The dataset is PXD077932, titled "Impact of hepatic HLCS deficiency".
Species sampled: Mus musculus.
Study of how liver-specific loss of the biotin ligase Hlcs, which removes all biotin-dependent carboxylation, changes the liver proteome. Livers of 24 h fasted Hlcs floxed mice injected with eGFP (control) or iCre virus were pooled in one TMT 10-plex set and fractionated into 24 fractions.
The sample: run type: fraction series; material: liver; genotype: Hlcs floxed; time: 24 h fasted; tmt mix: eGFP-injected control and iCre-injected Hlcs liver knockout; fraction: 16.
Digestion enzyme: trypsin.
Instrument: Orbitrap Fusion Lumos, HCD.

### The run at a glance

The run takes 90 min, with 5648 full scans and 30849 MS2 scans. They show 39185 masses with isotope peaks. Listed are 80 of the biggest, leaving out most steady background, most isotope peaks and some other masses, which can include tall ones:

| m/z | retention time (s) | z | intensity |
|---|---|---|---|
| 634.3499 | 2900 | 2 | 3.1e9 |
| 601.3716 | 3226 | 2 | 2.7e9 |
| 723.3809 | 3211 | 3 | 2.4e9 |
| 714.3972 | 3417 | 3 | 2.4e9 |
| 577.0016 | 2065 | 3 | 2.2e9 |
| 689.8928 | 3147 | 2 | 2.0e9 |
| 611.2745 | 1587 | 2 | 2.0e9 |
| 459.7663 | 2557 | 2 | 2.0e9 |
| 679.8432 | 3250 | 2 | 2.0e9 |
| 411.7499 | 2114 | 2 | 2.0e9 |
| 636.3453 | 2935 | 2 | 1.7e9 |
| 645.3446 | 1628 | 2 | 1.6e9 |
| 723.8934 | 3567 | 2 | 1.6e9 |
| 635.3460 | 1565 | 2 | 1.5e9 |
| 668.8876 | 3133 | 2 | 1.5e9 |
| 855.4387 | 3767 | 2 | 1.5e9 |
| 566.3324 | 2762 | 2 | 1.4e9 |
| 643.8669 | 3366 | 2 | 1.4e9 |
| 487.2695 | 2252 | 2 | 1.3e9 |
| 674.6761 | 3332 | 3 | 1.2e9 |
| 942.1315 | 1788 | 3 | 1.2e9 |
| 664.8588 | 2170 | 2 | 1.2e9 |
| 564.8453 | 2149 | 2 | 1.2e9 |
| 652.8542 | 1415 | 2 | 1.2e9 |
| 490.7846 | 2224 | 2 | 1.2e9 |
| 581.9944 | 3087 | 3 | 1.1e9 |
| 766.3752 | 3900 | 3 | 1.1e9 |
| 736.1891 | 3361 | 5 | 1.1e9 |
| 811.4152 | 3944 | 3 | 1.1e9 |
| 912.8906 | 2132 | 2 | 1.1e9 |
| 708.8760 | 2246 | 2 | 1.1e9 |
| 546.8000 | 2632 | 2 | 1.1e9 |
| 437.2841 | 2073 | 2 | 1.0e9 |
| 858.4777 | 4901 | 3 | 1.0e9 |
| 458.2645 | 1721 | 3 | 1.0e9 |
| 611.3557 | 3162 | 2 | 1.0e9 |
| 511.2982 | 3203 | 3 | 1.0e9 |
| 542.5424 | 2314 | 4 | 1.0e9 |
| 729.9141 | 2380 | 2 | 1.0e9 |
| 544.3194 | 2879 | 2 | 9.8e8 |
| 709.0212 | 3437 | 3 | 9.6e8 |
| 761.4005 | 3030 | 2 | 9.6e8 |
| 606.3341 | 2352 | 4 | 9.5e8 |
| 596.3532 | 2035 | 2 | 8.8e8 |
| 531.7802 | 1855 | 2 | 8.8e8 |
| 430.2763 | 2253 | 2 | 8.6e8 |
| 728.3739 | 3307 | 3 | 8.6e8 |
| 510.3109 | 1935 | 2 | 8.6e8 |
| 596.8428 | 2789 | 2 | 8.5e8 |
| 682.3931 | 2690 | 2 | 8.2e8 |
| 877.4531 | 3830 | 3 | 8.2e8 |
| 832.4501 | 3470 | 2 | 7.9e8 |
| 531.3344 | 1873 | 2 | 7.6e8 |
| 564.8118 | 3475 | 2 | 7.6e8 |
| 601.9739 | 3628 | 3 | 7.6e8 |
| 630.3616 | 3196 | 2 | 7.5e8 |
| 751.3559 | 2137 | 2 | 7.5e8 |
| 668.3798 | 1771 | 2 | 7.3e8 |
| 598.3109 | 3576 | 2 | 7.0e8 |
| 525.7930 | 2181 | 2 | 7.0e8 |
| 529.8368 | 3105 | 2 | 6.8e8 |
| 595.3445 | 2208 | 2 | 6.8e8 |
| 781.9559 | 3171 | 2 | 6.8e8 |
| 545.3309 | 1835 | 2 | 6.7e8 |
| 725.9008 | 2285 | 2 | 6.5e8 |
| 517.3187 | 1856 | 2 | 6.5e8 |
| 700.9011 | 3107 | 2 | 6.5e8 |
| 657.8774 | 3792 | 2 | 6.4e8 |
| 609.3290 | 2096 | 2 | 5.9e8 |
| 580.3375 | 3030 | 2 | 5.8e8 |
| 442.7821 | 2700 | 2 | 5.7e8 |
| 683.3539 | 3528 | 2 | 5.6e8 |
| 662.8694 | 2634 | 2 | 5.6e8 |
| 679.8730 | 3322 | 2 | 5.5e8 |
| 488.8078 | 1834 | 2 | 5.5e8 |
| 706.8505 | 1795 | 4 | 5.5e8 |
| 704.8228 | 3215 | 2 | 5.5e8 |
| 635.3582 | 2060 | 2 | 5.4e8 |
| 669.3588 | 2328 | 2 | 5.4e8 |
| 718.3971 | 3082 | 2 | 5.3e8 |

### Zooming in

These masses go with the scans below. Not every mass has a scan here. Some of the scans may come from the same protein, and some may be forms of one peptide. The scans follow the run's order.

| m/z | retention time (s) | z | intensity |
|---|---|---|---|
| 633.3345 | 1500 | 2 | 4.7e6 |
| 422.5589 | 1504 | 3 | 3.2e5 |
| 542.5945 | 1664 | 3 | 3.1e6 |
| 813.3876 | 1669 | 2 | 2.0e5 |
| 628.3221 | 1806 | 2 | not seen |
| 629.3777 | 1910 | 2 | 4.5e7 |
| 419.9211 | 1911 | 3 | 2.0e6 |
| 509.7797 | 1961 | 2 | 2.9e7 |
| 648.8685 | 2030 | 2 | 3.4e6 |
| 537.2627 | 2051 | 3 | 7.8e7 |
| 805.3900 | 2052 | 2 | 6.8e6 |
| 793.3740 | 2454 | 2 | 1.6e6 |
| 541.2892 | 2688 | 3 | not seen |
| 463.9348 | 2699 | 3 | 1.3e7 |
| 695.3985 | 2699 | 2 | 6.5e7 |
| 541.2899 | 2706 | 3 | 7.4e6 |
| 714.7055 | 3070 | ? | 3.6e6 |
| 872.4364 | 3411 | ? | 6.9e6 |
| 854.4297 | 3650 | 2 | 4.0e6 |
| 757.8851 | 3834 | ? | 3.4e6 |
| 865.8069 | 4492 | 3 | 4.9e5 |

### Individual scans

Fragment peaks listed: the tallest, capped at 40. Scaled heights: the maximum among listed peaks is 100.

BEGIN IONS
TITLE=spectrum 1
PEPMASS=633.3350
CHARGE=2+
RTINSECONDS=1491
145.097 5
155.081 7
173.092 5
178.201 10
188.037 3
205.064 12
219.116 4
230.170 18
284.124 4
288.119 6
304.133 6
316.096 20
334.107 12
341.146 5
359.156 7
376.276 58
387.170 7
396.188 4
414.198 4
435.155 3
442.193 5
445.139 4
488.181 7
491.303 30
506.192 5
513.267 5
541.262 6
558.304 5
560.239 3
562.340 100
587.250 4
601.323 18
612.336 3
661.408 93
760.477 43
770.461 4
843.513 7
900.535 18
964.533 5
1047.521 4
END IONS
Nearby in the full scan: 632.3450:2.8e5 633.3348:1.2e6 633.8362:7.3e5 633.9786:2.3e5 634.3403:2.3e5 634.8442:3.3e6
Assignment: ATEGM(ox)VVADK(tmt)
Confidence in the match: firm
Lower-ranked matches: n/a
Assigned peaks: 145.097 (a2), 155.081 (b2-H2O), 173.092 (b2), 205.064 (internal GM(ox)), 230.170 (cleaved tag), 284.124 (b3-H2O), 288.119 (internal TEG), 304.133 (internal GM(ox)V), 316.096 (internal EGM(ox)-H2O), 334.107 (internal EGM(ox)), 341.146 (b4-H2O), 359.156 (b4), 376.276 (y1), 435.155 (internal TEGM(ox)), 442.193 (b5-CH4SO), 488.181 (b5-H2O), 491.303 (y2), 506.192 (b5), 541.262 (b6-CH4SO), 562.340 (y3), 587.250 (b6-H2O), 661.408 (y4), 760.477 (y5), 843.513 (y6-CH4SO), 900.535 (y7-CH4SO), 964.533 (y7)

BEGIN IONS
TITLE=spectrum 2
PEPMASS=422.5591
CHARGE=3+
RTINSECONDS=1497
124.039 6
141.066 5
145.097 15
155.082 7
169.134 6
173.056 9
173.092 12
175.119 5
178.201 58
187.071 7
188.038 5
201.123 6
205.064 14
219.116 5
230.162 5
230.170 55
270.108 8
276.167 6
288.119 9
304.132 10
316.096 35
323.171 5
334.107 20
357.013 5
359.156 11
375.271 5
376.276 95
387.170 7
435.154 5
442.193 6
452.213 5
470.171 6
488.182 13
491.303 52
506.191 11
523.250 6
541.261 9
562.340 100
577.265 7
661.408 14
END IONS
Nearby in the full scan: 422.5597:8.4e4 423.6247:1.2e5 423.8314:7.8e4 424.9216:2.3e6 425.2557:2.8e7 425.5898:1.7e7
The same neutral mass as scan 1, at another charge and at about the same time. The peaks in common include that scan's b2, b4, b5, y1, y2, y3 and y4.
Assignment: ATEGM(ox)VVADK(tmt)
Confidence in the match: firm
Lower-ranked matches: n/a
Assigned peaks: 145.097 (a2), 155.082 (b2-H2O), 173.092 (b2), 187.071 (internal EG), 205.064 (internal GM(ox)), 230.170 (cleaved tag), 270.108 (internal TEG-H2O), 288.119 (internal TEG), 304.132 (internal GM(ox)V), 316.096 (internal EGM(ox)-H2O), 334.107 (internal EGM(ox)), 359.156 (b4), 376.276 (y1), 435.154 (internal TEGM(ox)), 442.193 (b5-CH4SO), 488.182 (b5-H2O), 491.303 (y2), 506.191 (b5), 541.261 (b6-CH4SO), 562.340 (y3), 661.408 (y4)

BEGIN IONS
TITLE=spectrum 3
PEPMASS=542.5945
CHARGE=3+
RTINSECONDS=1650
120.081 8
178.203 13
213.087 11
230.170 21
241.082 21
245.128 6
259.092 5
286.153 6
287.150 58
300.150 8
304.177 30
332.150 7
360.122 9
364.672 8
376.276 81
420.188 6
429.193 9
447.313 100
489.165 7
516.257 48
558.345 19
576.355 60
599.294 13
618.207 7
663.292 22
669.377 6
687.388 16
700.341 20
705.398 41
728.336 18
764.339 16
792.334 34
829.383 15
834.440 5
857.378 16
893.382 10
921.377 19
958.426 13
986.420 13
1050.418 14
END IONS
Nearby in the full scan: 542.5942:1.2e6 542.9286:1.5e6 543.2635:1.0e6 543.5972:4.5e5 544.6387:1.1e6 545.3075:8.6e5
Assignment: FRPDM(ox)EEEEAK(tmt)
Confidence in the match: firm
Lower-ranked matches: n/a
Assigned peaks: 120.081 (immonium F), 213.087 (internal PD), 230.170 (cleaved tag), 241.082 (internal EE-H2O), 259.092 (internal EE), 287.150 (b2-NH3), 304.177 (b2), 332.150 (b5 2+), 360.122 (internal PDM(ox)), 376.276 (y1), 447.313 (y2), 489.165 (internal PDM(ox)E), 516.257 (b4), 558.345 (y3-H2O), 576.355 (y3), 599.294 (b5-CH4SO), 618.207 (internal PDM(ox)EE), 663.292 (b5), 687.388 (y4-H2O), 705.398 (y4), 728.336 (b6-CH4SO), 764.339 (a6), 792.334 (b6), 834.440 (y5), 857.378 (b7-CH4SO), 893.382 (a7), 921.377 (b7), 986.420 (b8-CH4SO), 1050.418 (b8)

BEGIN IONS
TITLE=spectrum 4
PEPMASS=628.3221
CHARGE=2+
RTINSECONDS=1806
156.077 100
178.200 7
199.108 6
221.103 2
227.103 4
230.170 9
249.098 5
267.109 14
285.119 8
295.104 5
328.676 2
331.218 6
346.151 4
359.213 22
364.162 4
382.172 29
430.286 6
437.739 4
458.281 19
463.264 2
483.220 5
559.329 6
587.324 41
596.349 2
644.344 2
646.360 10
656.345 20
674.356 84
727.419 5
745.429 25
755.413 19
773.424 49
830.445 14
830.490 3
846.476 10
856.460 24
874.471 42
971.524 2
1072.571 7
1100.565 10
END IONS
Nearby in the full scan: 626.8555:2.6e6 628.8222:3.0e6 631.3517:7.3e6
Assignment: (tmt)-EVESVTPEH
Confidence in the match: firm
Lower-ranked matches: n/a
Assigned peaks: 156.077 (y1), 199.108 (internal TP), 227.103 (internal PE), 230.170 (cleaved tag), 267.109 (y2-H2O), 285.119 (y2), 331.218 (a1), 359.213 (b1), 364.162 (y3-H2O), 382.172 (y3), 430.286 (a2), 458.281 (b2), 483.220 (y4), 559.329 (a3), 587.324 (b3), 646.360 (a4), 656.345 (b4-H2O), 674.356 (b4), 745.429 (a5), 755.413 (b5-H2O), 773.424 (b5), 846.476 (a6), 856.460 (b6-H2O), 874.471 (b6), 971.524 (b7), 1072.571 (a8), 1100.565 (b8)

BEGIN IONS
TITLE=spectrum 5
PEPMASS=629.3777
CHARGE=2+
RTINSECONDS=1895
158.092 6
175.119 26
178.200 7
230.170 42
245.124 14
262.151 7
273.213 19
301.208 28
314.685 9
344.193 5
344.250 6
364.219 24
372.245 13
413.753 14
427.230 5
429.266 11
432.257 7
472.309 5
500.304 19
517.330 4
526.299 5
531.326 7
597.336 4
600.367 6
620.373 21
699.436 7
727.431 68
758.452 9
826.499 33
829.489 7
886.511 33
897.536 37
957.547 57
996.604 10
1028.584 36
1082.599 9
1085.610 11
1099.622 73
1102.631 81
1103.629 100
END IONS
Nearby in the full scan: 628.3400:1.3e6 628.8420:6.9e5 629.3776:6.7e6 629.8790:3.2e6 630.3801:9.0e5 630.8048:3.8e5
Assignment: (tmt)-AAGAQVVAVSR
Confidence in the match: firm
Lower-ranked matches: n/a
Assigned peaks: 158.092 (y1-NH3), 175.119 (y1), 230.170 (cleaved tag), 245.124 (y2-NH3), 262.151 (y2), 273.213 (a1), 301.208 (b1), 344.193 (y3-NH3), 344.250 (a2), 372.245 (b2), 429.266 (b3), 432.257 (y4), 472.309 (a4), 500.304 (b4), 531.326 (y5), 620.373 (precursor-H2O 2+), 699.436 (a6), 727.431 (b6), 758.452 (y7), 826.499 (b7), 829.489 (y8), 886.511 (y9), 897.536 (b8), 957.547 (y10), 996.604 (b9)

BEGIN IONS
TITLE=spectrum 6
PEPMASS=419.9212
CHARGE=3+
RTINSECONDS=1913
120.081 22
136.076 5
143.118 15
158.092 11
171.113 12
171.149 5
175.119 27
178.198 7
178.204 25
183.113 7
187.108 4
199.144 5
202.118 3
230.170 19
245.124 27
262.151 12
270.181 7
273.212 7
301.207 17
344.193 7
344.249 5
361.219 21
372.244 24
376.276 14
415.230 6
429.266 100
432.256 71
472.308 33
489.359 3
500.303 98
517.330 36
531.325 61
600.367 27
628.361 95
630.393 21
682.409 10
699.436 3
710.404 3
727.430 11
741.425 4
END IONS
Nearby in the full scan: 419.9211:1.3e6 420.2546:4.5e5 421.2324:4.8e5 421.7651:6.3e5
Same neutral mass as scan 5, in a different charge state and at about the same time. Recurring here: scan 5's b2, b3, b4, b6, y1, y2, y4 and y5.
Assignment: (tmt)-AAGAQVVAVSR
Confidence in the match: firm
Lower-ranked matches: n/a
Assigned peaks: 143.118 (internal VA-CO), 158.092 (y1-NH3), 171.113 (internal VA), 171.149 (internal VV-CO), 175.119 (y1), 187.108 (internal VS), 199.144 (internal VV), 230.170 (cleaved tag), 245.124 (y2-NH3), 262.151 (y2), 270.181 (internal VVA), 273.212 (a1), 301.207 (b1), 344.193 (y3-NH3), 344.249 (a2), 361.219 (y3), 372.244 (b2), 415.230 (y4-NH3), 429.266 (b3), 432.256 (y4), 472.308 (a4), 500.303 (b4), 531.325 (y5), 600.367 (a5), 628.361 (b5), 630.393 (y6), 699.436 (a6), 710.404 (b6-NH3), 727.430 (b6), 741.425 (y7-NH3)

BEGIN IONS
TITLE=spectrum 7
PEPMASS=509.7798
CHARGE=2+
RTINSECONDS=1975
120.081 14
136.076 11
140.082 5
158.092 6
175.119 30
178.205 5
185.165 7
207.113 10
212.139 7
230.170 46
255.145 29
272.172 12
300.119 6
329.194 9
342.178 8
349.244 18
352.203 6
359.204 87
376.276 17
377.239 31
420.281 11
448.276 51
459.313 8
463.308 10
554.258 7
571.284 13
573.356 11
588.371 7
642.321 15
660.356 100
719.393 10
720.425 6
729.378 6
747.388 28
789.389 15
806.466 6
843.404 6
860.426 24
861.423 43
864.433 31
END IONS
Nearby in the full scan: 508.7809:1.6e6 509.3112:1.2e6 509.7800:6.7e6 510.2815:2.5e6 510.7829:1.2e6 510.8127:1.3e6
Assignment: (tmt)-FAPDSPR
Confidence in the match: firm
Lower-ranked matches: n/a
Assigned peaks: 120.081 (immonium F), 158.092 (y1-NH3), 175.119 (y1), 230.170 (cleaved tag), 255.145 (y2-NH3), 272.172 (y2), 300.119 (internal PDS), 342.178 (y3-NH3), 349.244 (a1), 359.204 (y3), 377.239 (b1), 420.281 (a2), 448.276 (b2), 554.258 (y5-NH3), 571.284 (y5), 642.321 (y6), 660.356 (b4), 719.393 (a5), 729.378 (b5-H2O), 747.388 (b5)

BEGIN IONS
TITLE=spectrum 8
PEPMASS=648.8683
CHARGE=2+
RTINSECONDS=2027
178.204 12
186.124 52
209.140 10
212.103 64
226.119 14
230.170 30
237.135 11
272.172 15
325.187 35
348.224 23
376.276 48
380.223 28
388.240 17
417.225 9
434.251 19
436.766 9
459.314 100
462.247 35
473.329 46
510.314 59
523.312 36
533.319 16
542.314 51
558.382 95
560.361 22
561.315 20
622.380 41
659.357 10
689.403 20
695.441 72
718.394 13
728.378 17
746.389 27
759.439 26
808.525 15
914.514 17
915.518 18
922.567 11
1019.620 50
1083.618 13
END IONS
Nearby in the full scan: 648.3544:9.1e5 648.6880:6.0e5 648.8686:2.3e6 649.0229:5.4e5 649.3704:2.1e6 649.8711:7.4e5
Assignment: NVPNLHVM(ox)K(tmt)
Confidence in the match: firm
Lower-ranked matches: n/a
Assigned peaks: 186.124 (a2), 230.170 (cleaved tag), 325.187 (internal PNL), 348.224 (y4-CH4SO 2+), 376.276 (y1), 380.223 (y4 2+), 436.766 (y5 2+), 459.314 (y2-CH4SO), 462.247 (internal PNLH), 510.314 (y7-CH4SO 2+), 523.312 (y2), 542.314 (y7 2+), 558.382 (y3-CH4SO), 561.315 (internal PNLHV), 622.380 (y3), 695.441 (y4-CH4SO), 759.439 (y4), 808.525 (y5-CH4SO), 922.567 (y6-CH4SO), 1019.620 (y7-CH4SO), 1083.618 (y7)

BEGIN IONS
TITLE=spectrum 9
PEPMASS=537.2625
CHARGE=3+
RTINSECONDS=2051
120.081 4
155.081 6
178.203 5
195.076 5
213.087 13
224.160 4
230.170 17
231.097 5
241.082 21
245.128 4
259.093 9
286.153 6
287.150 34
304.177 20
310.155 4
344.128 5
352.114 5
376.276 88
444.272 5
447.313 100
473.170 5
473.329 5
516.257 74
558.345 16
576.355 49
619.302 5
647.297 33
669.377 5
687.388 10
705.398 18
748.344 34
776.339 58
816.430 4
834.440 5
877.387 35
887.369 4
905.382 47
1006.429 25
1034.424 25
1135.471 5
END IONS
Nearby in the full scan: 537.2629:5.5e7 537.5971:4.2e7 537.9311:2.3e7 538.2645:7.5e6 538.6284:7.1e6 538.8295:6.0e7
Relative to scan 3, the neutral mass is about 16.00 Da lighter. Recurring here: scan 3's b2, b4, y1, y2, y3, y4 and y5. Moved by the same mass: that scan's b5 to 647.297, b6 to 776.339, b7 to 905.382, b8 to 1034.424.
Assignment: FRPDMEEEEAK(tmt)
Confidence in the match: firm
Lower-ranked matches: n/a
Assigned peaks: 120.081 (immonium F), 213.087 (internal PD), 224.160 (y2 2+), 230.170 (cleaved tag), 231.097 (internal EE-CO), 241.082 (internal EE-H2O), 259.093 (internal EE), 287.150 (b2-NH3), 304.177 (b2), 344.128 (internal PDM), 376.276 (y1), 447.313 (y2), 473.170 (internal PDME), 516.257 (b4), 558.345 (y3-H2O), 576.355 (y3), 619.302 (a5), 647.297 (b5), 687.388 (y4-H2O), 705.398 (y4), 748.344 (a6), 776.339 (b6), 816.430 (y5-H2O), 834.440 (y5), 877.387 (a7), 887.369 (b7-H2O), 905.382 (b7), 1006.429 (a8), 1034.424 (b8)

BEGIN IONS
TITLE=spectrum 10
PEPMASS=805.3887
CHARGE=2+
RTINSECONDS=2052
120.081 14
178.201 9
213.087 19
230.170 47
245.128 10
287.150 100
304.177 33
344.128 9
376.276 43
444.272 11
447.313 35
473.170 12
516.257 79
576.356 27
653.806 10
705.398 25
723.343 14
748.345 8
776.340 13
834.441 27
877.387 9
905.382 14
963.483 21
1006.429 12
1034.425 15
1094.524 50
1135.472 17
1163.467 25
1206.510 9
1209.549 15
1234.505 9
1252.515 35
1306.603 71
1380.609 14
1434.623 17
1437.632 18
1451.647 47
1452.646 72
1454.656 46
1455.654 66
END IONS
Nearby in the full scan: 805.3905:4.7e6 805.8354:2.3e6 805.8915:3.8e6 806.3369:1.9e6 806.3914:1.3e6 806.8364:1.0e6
Same neutral mass as scan 9, in a different charge state and at about the same time. Shared peaks include that scan's b6, b7, b8, y1, y2, y3, y4 and y5.
Assignment: FRPDMEEEEAK(tmt)
Confidence in the match: firm
Lower-ranked matches: n/a
Assigned peaks: 120.081 (immonium F), 213.087 (internal PD), 230.170 (cleaved tag), 287.150 (b2-NH3), 304.177 (b2), 344.128 (internal PDM), 376.276 (y1), 447.313 (y2), 473.170 (internal PDME), 516.257 (b4), 576.356 (y3), 653.806 (y9 2+), 705.398 (y4), 723.343 (y10-NH3 2+), 748.345 (a6), 776.340 (b6), 834.441 (y5), 877.387 (a7), 905.382 (b7), 963.483 (y6), 1006.429 (a8), 1034.425 (b8), 1094.524 (y7), 1135.472 (a9), 1163.467 (b9), 1206.510 (a10), 1209.549 (y8), 1234.505 (b10), 1306.603 (y9)

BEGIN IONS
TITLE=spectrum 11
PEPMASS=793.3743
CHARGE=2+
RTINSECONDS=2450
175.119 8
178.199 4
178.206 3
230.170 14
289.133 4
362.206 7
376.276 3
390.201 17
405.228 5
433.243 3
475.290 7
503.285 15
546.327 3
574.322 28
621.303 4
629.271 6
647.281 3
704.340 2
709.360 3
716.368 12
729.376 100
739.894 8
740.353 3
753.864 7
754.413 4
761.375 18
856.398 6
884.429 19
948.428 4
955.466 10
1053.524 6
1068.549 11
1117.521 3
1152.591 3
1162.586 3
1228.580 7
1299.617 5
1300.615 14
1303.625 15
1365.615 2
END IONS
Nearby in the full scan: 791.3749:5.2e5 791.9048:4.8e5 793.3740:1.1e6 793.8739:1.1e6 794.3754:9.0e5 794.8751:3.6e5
Assignment: (tmt)-C(cam)LAPM(ox)M(ox)SEVMR
Confidence in the match: firm
Lower-ranked matches: n/a
Assigned peaks: 175.119 (y1), 230.170 (cleaved tag), 289.133 (y2-NH3), 362.206 (a1), 390.201 (b1), 405.228 (y3), 475.290 (a2), 503.285 (b2), 546.327 (a3), 574.322 (b3), 621.303 (y5), 704.340 (y6-CH4SO), 754.413 (b5-CH4SO), 761.375 (precursor-CH4SO 2+), 948.428 (y8-CH4SO), 1117.521 (b8-CH4SO)

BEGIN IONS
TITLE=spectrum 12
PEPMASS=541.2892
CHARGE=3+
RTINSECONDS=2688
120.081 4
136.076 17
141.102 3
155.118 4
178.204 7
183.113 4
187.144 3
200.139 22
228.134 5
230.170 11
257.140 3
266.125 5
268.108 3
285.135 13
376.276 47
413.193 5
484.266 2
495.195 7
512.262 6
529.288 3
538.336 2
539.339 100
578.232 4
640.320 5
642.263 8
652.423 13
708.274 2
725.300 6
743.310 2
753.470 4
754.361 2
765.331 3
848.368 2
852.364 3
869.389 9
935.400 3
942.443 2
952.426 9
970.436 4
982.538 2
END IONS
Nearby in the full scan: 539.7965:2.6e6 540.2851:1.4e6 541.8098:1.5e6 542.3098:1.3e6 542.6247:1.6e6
Assignment: NIFHQNDTIYK(tmt)
Confidence in the match: firm
Lower-ranked matches: n/a
Assigned peaks: 120.081 (immonium F), 136.076 (immonium Y), 200.139 (a2), 228.134 (b2), 230.170 (cleaved tag), 257.140 (internal FH-CO), 266.125 (internal HQ), 285.135 (internal FH), 376.276 (y1), 413.193 (internal FHQ), 484.266 (a4), 495.195 (internal HQND), 512.262 (b4), 539.339 (y2), 640.320 (b5), 652.423 (y3), 753.470 (y4), 754.361 (b6), 852.364 (b7-NH3), 869.389 (b7), 942.443 (a8), 952.426 (b8-H2O), 970.436 (b8), 982.538 (y6)

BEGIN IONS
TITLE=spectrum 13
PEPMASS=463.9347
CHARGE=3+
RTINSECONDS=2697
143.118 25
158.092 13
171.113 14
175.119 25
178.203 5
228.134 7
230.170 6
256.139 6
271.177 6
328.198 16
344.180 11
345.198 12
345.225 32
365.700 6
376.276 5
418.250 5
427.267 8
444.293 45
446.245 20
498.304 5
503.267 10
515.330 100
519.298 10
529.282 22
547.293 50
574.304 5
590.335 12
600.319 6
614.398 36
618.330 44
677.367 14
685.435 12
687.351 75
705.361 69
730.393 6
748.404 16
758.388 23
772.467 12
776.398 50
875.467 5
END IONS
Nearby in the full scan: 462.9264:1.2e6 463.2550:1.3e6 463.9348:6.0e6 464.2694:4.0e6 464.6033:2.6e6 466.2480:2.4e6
Assignment: (tmt)-DTTASAVAVGLR
Confidence in the match: firm
Lower-ranked matches: n/a
Assigned peaks: 143.118 (internal AV-CO), 158.092 (y1-NH3), 171.113 (internal AV), 175.119 (y1), 228.134 (internal AVG), 230.170 (cleaved tag), 271.177 (y2-NH3), 328.198 (y3-NH3), 345.198 (b1), 345.225 (y3), 418.250 (a2), 427.267 (y4-NH3), 444.293 (y4), 446.245 (b2), 498.304 (y5-NH3), 515.330 (y5), 519.298 (a3), 529.282 (b3-H2O), 547.293 (b3), 590.335 (a4), 600.319 (b4-H2O), 614.398 (y6), 618.330 (b4), 677.367 (a5), 685.435 (y7), 687.351 (b5-H2O), 705.361 (b5), 748.404 (a6), 758.388 (b6-H2O), 772.467 (y8), 776.398 (b6), 875.467 (b7)

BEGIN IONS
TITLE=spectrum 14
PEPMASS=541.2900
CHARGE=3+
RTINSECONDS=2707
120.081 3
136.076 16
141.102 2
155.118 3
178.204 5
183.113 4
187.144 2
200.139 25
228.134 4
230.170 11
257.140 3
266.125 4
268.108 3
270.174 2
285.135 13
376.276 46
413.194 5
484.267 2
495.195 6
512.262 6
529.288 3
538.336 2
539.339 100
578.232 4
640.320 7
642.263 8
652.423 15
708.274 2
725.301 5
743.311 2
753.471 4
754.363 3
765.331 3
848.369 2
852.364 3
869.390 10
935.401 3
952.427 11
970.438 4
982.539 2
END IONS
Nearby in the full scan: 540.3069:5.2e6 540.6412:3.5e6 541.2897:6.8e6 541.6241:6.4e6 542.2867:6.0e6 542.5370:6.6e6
Same precursor as scan 12 and at about the same time. Recurring here: scan 12's b6, b7, b8, y1, y2, y3, y4 and y6.
Assignment: NIFHQNDTIYK(tmt)
Confidence in the match: firm
Lower-ranked matches: n/a
Assigned peaks: 120.081 (immonium F), 136.076 (immonium Y), 200.139 (a2), 228.134 (b2), 230.170 (cleaved tag), 257.140 (internal FH-CO), 266.125 (internal HQ), 270.174 (y2 2+), 285.135 (internal FH), 376.276 (y1), 413.194 (internal FHQ), 484.267 (a4), 495.195 (internal HQND), 512.262 (b4), 539.339 (y2), 640.320 (b5), 652.423 (y3), 753.471 (y4), 754.363 (b6), 852.364 (b7-NH3), 869.390 (b7), 952.427 (b8-H2O), 970.438 (b8), 982.539 (y6)

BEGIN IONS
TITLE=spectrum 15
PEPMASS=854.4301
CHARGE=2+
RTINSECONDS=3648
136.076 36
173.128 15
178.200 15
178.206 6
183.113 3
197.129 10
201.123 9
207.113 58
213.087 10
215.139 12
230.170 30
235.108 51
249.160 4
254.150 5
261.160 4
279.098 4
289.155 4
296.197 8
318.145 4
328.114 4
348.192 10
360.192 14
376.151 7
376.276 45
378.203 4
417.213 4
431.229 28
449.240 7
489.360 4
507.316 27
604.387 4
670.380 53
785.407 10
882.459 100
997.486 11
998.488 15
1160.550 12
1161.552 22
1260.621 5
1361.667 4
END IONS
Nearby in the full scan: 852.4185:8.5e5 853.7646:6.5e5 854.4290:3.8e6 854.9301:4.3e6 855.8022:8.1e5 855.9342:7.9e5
Assignment: AYLTVYDPDYMK(tmt)
Confidence in the match: firm
Lower-ranked matches: n/a
Assigned peaks: 136.076 (immonium Y), 173.128 (internal TV-CO), 183.113 (internal TV-H2O), 197.129 (internal LT-H2O), 201.123 (internal TV), 207.113 (a2), 213.087 (internal DP), 215.139 (internal LT), 230.170 (cleaved tag), 235.108 (b2), 279.098 (internal YD), 328.114 (internal DPD), 348.192 (b3), 360.192 (internal YLT-H2O), 376.151 (internal YDP), 376.276 (y1), 378.203 (internal YLT), 431.229 (b4-H2O), 449.240 (b4), 507.316 (y2), 670.380 (y3), 785.407 (y4), 882.459 (y5), 997.486 (y6), 1160.550 (y7)

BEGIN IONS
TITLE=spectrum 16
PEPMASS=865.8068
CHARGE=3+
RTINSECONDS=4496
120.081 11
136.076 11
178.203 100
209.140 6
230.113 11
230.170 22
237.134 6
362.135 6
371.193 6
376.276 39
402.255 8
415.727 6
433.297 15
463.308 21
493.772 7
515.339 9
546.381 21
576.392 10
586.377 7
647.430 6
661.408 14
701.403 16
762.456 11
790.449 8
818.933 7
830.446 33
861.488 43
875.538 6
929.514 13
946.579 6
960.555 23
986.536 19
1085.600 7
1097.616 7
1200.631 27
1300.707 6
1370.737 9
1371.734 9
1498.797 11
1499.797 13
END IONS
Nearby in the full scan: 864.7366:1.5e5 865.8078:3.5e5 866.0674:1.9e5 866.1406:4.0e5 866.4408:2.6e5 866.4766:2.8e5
Assignment: (tmt)-ATLADEVGVDVAQHVAEDLGK(tmt)
Confidence in the match: firm
Lower-ranked matches: n/a
Assigned peaks: 209.140 (internal HV-CO), 230.170 (cleaved tag), 237.134 (internal HV), 371.193 (internal VGVD), 376.276 (y1), 402.255 (b2), 433.297 (y2), 515.339 (b3), 546.381 (y3), 586.377 (b4), 661.408 (y4), 701.403 (b5), 790.449 (y5), 830.446 (b6), 861.488 (y6), 929.514 (b7), 960.555 (y7), 986.536 (b8), 1085.600 (b9), 1097.616 (y8), 1200.631 (b10), 1370.737 (b12), 1371.734 (b12 iso1), 1498.797 (b13), 1499.797 (b13 iso1)

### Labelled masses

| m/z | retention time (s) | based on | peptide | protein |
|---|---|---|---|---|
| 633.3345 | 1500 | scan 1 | ATEGM(ox)VVADK(tmt) | Psmb7 |
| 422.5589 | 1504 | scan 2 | ATEGM(ox)VVADK(tmt) | Psmb7 |
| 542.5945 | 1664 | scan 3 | FRPDM(ox)EEEEAK(tmt) | Psmb7 |
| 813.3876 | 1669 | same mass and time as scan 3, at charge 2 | FRPDM(ox)EEEEAK(tmt) | Psmb7 |
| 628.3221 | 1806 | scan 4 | (tmt)-EVESVTPEH | Hadha |
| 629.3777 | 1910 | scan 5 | (tmt)-AAGAQVVAVSR | Dcxr |
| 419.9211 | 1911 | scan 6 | (tmt)-AAGAQVVAVSR | Dcxr |
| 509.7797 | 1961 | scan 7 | (tmt)-FAPDSPR | Cyp4a10 |
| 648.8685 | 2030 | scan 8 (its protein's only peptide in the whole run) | NVPNLHVM(ox)K(tmt) | Rps10 (rests on one peptide) |
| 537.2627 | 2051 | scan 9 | FRPDMEEEEAK(tmt) | Psmb7 |
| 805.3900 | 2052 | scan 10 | FRPDMEEEEAK(tmt) | Psmb7 |
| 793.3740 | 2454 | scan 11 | (tmt)-C(cam)LAPM(ox)M(ox)SEVMR | Hadha |
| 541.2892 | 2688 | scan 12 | NIFHQNDTIYK(tmt) | Cyp4a10 |
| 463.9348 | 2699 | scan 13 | (tmt)-DTTASAVAVGLR | Hadha |
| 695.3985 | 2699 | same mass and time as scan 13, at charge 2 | (tmt)-DTTASAVAVGLR | Hadha |
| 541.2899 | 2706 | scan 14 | NIFHQNDTIYK(tmt) | Cyp4a10 |
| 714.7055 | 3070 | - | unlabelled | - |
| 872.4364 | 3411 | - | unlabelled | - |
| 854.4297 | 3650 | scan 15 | AYLTVYDPDYMK(tmt) | Cyp4a10 |
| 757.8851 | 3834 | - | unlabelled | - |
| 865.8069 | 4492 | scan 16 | (tmt)-ATLADEVGVDVAQHVAEDLGK(tmt) | Hadha |

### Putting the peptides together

- Scans 1, 2, 3, 9 and 10: 2 peptides of Proteasome subunit beta type-7 (Psmb7, P70195). These scans cover residues 63-72 and 185-195 of its 277 residues.
- Scans 4, 11, 13 and 16: 4 peptides of Trifunctional enzyme subunit alpha, mitochondrial (Hadha, Q8BMS1). These scans cover residues 461-469, 520-531, 550-560 and 585-605 of its 763 residues.
- Scans 7, 12, 14 and 15: 3 peptides of Cytochrome P450 4A10 (Cyp4a10, O88833). These scans cover residues 94-105, 233-243 and 435-441 of its 509 residues.